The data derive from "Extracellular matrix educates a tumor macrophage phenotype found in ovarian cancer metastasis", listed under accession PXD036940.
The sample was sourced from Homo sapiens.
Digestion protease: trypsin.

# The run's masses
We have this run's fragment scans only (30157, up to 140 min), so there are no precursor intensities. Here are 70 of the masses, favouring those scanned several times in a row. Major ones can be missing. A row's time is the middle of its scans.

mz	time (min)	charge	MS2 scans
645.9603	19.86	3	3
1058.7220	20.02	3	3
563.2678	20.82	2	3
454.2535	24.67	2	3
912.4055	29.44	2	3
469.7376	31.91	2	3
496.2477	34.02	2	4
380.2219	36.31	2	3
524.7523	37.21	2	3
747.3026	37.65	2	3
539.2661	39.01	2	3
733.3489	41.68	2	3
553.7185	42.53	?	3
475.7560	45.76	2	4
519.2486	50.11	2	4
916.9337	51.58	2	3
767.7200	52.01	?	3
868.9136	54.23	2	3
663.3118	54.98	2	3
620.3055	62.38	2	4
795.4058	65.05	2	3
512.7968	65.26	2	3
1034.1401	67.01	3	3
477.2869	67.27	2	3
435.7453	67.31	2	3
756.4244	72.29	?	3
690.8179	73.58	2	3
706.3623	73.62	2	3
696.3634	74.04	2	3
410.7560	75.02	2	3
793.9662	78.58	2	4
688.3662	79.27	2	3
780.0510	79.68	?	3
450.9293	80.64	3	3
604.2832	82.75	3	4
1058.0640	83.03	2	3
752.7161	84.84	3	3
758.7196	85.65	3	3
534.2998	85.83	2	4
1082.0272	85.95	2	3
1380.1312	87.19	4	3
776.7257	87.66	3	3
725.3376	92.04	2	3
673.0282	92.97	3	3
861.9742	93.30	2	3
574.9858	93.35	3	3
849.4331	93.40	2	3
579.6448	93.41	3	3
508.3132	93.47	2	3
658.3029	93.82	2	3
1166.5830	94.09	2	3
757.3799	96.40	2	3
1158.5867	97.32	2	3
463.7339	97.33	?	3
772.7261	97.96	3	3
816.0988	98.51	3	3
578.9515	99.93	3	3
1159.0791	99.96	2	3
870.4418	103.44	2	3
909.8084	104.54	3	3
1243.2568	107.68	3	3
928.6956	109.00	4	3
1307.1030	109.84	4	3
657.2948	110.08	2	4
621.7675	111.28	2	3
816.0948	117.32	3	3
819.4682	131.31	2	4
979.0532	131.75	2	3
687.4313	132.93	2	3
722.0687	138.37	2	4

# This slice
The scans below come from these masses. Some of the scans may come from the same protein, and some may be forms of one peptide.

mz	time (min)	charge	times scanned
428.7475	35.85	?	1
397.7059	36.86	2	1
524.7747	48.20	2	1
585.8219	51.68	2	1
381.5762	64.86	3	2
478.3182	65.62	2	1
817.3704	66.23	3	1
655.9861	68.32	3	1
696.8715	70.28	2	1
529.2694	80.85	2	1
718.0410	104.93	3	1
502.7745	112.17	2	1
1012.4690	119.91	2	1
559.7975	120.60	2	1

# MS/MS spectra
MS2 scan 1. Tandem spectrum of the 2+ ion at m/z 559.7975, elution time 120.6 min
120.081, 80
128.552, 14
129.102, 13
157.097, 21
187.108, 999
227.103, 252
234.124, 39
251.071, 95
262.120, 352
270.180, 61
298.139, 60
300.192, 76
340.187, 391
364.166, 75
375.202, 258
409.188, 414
Possible sequences: {"FNFLAPELPA": 0.70}
Peak annotations: y2+ = 187.108, y3+ = 300.192, b2+ = 262.120, b3+ = 409.188, a2+ = 234.124, int. PE = 227.103, int. APE = 298.139, int. PEL = 340.187, int. NFL = 375.202, immonium F = 120.081

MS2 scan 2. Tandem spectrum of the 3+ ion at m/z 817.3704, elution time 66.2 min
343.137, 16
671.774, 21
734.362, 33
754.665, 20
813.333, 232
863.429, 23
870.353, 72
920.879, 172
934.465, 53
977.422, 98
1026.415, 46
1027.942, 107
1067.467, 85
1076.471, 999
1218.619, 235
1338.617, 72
Possible sequences: {"GLQPTLTNPGEC[Carbamidomethyl]RPN[Deamidated]FTC[Carbamidomethyl]AC[Carbamidomethyl]R": 0.80}
Peak annotations: y8+ = 1026.415, y10++ = 671.774, y13++ = 813.333, y14++ = 870.353, y15++ = 920.879, y16++ = 977.422, y17++ = 1027.942, y18++ = 1076.471, y18-H2O++ = 1067.467

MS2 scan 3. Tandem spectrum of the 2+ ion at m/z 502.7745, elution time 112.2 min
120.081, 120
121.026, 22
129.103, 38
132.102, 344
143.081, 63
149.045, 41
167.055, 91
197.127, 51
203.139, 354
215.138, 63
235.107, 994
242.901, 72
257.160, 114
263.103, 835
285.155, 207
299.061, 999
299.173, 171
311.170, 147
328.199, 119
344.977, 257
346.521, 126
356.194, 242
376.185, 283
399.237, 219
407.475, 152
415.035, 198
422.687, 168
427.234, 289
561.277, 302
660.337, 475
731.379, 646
Possible sequences: {"DFLAGGVAAAI": 0.99}
Peak annotations: y1+ = 132.102, y2+ = 203.139, b2+ = 263.103, b3+ = 376.185, b7+ = 660.337, b8+ = 731.379, a2+ = 235.107, int. AA = 143.081, int. AGGV = 285.155, int. LAGG = 299.173, immonium F = 120.081

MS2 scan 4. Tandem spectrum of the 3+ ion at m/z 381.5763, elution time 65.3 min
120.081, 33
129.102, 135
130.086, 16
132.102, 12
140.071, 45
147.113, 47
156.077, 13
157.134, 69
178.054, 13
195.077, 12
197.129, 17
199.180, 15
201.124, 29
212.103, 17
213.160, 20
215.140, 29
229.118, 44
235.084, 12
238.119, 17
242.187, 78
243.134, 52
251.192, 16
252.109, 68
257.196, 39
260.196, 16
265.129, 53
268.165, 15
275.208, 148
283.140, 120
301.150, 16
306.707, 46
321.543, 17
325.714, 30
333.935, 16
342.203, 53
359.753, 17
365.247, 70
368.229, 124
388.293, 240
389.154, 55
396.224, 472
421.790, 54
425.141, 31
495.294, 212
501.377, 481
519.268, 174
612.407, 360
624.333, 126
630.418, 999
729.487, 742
Possible sequences: {"VSNDLLLKIK": 0.50, "VSNLDLLKIK": 0.45}
Peak annotations (top candidate): y1+ = 147.113, y2+ = 260.196, y3+ = 388.293, y4+ = 501.377, y4++ = 251.192, y7++ = 421.790, b3+ = 301.150, y1-H2O+ = 129.102, y1-NH3+ = 130.086, y2-H2O+ = 242.187, b3-H2O+ = 283.140, b6-H2O+ = 624.333, int. DLL = 342.203

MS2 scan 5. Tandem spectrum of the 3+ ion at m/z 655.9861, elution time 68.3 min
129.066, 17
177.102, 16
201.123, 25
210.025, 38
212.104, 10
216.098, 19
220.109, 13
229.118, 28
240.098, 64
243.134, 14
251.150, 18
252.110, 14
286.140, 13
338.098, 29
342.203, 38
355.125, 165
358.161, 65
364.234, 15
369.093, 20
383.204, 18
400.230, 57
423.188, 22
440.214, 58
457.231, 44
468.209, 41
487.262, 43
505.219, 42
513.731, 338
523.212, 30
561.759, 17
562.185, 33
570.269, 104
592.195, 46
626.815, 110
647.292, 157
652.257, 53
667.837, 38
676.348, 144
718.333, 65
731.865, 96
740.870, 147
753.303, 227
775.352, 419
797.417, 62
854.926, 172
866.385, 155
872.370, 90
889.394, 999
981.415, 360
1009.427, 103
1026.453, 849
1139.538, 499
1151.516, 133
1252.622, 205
Possible sequences: {"EQDLEVILHNGAC[Carbamidomethyl]SPGAR": 0.99}
Peak annotations: y4+ = 400.230, y5+ = 487.262, y6+ = 647.292, y7+ = 718.333, y8+ = 775.352, y9+ = 889.394, y10+ = 1026.453, y10++ = 513.731, y11+ = 1139.538, y11++ = 570.269, y12+ = 1252.622, y12++ = 626.815, y13++ = 676.348, y14++ = 740.870, y15++ = 797.417, y16++ = 854.926, y4-NH3+ = 383.204, y9-NH3+ = 872.370, y10-NH3+ = 1009.427, y10-NH3++ = 505.219, y11-NH3++ = 561.759, y13-NH3++ = 667.837, y14-H2O++ = 731.865, b2-H2O+ = 240.098, b3-H2O+ = 355.125, b4-H2O+ = 468.209, int. GA = 129.066, int. DL-CO = 201.123, int. DL = 229.118, int. LE = 243.134, int. LH = 251.150, int. HN = 252.110, int. LEV = 342.203, int. DLE = 358.161, int. ILH = 364.234, int. DLEV = 457.231

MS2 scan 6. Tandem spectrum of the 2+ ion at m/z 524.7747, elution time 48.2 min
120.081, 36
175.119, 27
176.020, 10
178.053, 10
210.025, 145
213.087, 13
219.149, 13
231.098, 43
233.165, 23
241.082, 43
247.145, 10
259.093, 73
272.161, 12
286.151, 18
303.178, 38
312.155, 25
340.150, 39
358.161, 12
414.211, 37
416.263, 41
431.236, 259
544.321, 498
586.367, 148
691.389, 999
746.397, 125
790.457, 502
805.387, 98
Possible sequences: {"EEVFIQQR": 0.99}
Peak annotations: y1+ = 175.119, y2+ = 303.178, y3+ = 431.236, y4+ = 544.321, y5+ = 691.389, y6+ = 790.457, b2+ = 259.093, b3+ = 358.161, y2-NH3+ = 286.151, y3-NH3+ = 414.211, b2-H2O+ = 241.082, b3-H2O+ = 340.150, a2+ = 231.098, int. VF-CO = 219.149, int. VF = 247.145, immonium F = 120.081

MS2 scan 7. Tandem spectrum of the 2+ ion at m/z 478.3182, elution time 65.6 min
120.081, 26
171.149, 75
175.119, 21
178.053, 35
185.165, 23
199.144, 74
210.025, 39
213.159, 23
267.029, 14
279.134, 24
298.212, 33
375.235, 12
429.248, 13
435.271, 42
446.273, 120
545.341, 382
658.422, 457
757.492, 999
Possible sequences: {"VVVLVATVR": 0.99}
Peak annotations: y1+ = 175.119, y3+ = 375.235, y4+ = 446.273, y5+ = 545.341, y6+ = 658.422, y7+ = 757.492, b2+ = 199.144, b3+ = 298.212, y4-NH3+ = 429.248, a2+ = 171.149, int. VL-CO = 185.165, int. VL = 213.159

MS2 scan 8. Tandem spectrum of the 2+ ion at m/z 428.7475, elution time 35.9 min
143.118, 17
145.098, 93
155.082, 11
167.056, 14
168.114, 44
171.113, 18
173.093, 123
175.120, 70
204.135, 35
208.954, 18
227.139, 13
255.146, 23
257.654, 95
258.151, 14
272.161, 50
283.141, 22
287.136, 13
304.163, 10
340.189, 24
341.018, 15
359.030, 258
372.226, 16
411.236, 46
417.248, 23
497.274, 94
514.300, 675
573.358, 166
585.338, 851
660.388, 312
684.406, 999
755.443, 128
Possible sequences: {"TAVAPIER": 0.99}
Peak annotations: y1+ = 175.120, y2+ = 304.163, y3+ = 417.248, y4+ = 514.300, y4++ = 257.654, y5+ = 585.338, y6+ = 684.406, y7+ = 755.443, b2+ = 173.093, b3+ = 272.161, y2-NH3+ = 287.136, y4-NH3+ = 497.274, b2-H2O+ = 155.082, a2+ = 145.098, int. AV-CO = 143.118, int. AV = 171.113, int. PIE = 340.189

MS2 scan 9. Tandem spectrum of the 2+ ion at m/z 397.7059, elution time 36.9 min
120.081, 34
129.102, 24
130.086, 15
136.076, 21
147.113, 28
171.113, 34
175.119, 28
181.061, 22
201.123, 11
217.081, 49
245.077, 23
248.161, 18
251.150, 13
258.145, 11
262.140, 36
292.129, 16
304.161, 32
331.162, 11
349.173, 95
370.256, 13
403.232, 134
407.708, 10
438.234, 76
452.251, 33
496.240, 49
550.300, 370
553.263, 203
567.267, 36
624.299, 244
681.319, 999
Possible sequences: {"LGAGFSDK": 0.99}
Peak annotations: y1+ = 147.113, y2+ = 262.140, y3+ = 349.173, y4+ = 496.240, y5+ = 553.263, y6+ = 624.299, y7+ = 681.319, b2+ = 171.113, y1-H2O+ = 129.102, y1-NH3+ = 130.086, y3-H2O+ = 331.162, int. GFS = 292.129, immonium F = 120.081

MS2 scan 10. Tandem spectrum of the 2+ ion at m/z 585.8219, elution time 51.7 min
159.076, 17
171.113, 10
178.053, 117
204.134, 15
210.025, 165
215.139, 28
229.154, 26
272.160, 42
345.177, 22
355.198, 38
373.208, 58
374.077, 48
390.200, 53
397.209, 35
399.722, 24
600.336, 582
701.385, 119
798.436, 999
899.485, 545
Possible sequences: {"TGITPTPLGEGK": 0.99}
Peak annotations: y2+ = 204.134, y4+ = 390.200, y6+ = 600.336, y7+ = 701.385, y8+ = 798.436, y8++ = 399.722, y9+ = 899.485, b2+ = 159.076, b3+ = 272.160, b4+ = 373.208, b4-H2O+ = 355.198, int. GI = 171.113, int. IT = 215.139, int. TPTP = 397.209

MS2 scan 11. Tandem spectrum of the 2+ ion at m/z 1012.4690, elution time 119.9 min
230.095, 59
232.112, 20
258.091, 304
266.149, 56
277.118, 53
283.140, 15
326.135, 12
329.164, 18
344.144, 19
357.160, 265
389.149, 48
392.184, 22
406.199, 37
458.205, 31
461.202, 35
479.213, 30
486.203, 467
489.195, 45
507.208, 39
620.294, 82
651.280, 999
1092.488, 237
Possible sequences: {"EVDYLETQNPALPC[Carbamidomethyl]VEF": 0.90}
Peak annotations: y5+ = 651.280, b3+ = 344.144, b4+ = 507.208, b5+ = 620.294, b9+ = 1092.488, y2-H2O+ = 277.118, b3-H2O+ = 326.135, b4-H2O+ = 489.195, a4+ = 479.213, int. PC[Carbamidomethyl]-CO = 230.095, int. PC[Carbamidomethyl] = 258.091, int. NPA = 283.140, int. PC[Carbamidomethyl]V = 357.160, int. C[Carbamidomethyl]VE = 389.149, int. DYL = 392.184, int. YLE = 406.199, int. PC[Carbamidomethyl]VE = 486.203

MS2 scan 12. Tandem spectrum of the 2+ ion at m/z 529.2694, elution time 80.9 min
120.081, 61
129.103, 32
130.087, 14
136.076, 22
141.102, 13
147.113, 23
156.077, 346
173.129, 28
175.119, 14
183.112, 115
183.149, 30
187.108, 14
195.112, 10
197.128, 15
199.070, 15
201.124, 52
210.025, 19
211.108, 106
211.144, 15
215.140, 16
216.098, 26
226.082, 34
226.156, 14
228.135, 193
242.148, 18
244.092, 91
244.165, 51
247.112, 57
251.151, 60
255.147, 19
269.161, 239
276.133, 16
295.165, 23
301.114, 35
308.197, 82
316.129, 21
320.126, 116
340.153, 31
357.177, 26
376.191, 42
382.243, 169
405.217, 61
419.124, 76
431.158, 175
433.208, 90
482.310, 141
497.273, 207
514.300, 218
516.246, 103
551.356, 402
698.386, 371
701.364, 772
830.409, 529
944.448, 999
Possible sequences: {"INEGFDLLH": 0.99}
Peak annotations: y1+ = 156.077, y2+ = 269.161, y3+ = 382.243, y4+ = 497.273, y6+ = 701.364, y7+ = 830.409, y8+ = 944.448, b2+ = 228.135, b3+ = 357.177, y2-H2O+ = 251.151, b2-NH3+ = 211.108, b3-NH3+ = 340.153, int. NE-CO = 216.098, int. NE-H2O = 226.082, int. NE = 244.092, int. NEG = 301.114, int. GFD = 320.126, int. GFDL = 433.208, immonium F = 120.081

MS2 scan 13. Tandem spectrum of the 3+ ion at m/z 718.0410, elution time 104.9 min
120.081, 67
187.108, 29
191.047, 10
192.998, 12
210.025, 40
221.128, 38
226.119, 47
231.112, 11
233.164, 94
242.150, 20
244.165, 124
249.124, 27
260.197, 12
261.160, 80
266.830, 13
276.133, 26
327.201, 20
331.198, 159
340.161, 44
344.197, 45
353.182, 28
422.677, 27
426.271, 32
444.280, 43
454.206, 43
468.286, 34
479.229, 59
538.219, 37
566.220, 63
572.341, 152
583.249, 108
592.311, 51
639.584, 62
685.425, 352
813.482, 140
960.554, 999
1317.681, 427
Possible sequences: {"IFTFTPQNNEFQLQLSPK": 0.99}
Peak annotations: y2+ = 244.165, y3+ = 331.198, y4+ = 444.280, y5+ = 572.341, y6+ = 685.425, y7+ = 813.482, y8+ = 960.554, y11+ = 1317.681, b2+ = 261.160, y4-H2O+ = 426.271, b3-H2O+ = 344.197, b5-H2O+ = 592.311, a2+ = 233.164, int. FT-CO = 221.128, int. PQ = 226.119, int. FT-H2O = 231.112, int. QL = 242.150, int. FT = 249.124, int. FQ = 276.133, int. PQN = 340.161, int. PQNN = 454.206, int. PQNNE = 583.249, immonium F = 120.081

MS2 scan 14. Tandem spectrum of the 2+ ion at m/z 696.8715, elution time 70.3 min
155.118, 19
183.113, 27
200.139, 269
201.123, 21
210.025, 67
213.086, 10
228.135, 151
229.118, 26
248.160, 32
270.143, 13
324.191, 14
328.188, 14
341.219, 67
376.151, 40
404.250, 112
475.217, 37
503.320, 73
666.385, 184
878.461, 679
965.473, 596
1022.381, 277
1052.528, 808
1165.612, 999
Possible sequences: {"NILSSPDYVGVTK": 0.99}
Peak annotations: y2+ = 248.160, y4+ = 404.250, y5+ = 503.320, y6+ = 666.385, y8+ = 878.461, y10+ = 1052.528, y11+ = 1165.612, b2+ = 228.135, b3+ = 341.219, b3-NH3+ = 324.191, a2+ = 200.139, int. LS-H2O = 183.113, int. LS = 201.123, int. PD = 213.086, int. PDY = 376.151, int. PDYV = 475.217

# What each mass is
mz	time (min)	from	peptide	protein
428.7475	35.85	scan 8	TAVAPIER	SLC25A5 (or a close relative)
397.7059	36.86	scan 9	LGAGFSDK	HADHB
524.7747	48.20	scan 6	EEVFIQQR	VWF
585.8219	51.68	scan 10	TGITPTPLGEGK	MTHFD1
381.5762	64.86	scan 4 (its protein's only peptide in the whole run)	VSNDLLLKIK (uncertain)	GART, if the peptide is right (rests on one peptide)
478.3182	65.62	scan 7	VVVLVATVR	MTHFD1 (or a close relative)
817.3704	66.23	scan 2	GLQPTLTNPGEC[Carbamidomethyl]RPN[Deamidated]FTC[Carbamidomethyl]AC[Carbamidomethyl]R (uncertain)	VWF, if the peptide is right
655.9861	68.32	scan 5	EQDLEVILHNGAC[Carbamidomethyl]SPGAR	VWF
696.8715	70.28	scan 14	NILSSPDYVGVTK	LAMA2
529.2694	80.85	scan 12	INEGFDLLH	ADH1B (or a close relative)
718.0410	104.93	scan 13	IFTFTPQNNEFQLQLSPK	VWF
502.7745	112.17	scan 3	DFLAGGVAAAI	SLC25A5
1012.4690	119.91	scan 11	EVDYLETQNPALPC[Carbamidomethyl]VEF	OLFML3
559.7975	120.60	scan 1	FNFLAPELPA (uncertain)	HADHB, if the peptide is right

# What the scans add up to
- Scans 3 and 8: 2 peptides of ADP/ATP translocase 2 (SLC25A5, P05141). These scans cover residues 11-21 and 24-31 of its 298 residues. 1 of the peptides could also come from a close relative.
- Scans 5, 6 and 13: 3 peptides of von Willebrand factor (VWF, P04275). These scans cover residues 1981-1998, 2058-2075 and 2538-2545 of its 2813 residues. Scan 2 may belong here too.
- Scans 7 and 10: 2 peptides of C-1-tetrahydrofolate synthase, cytoplasmic (MTHFD1, P11586). These scans cover residues 375-386 and 694-702 of its 935 residues. 1 of the peptides could also come from a close relative.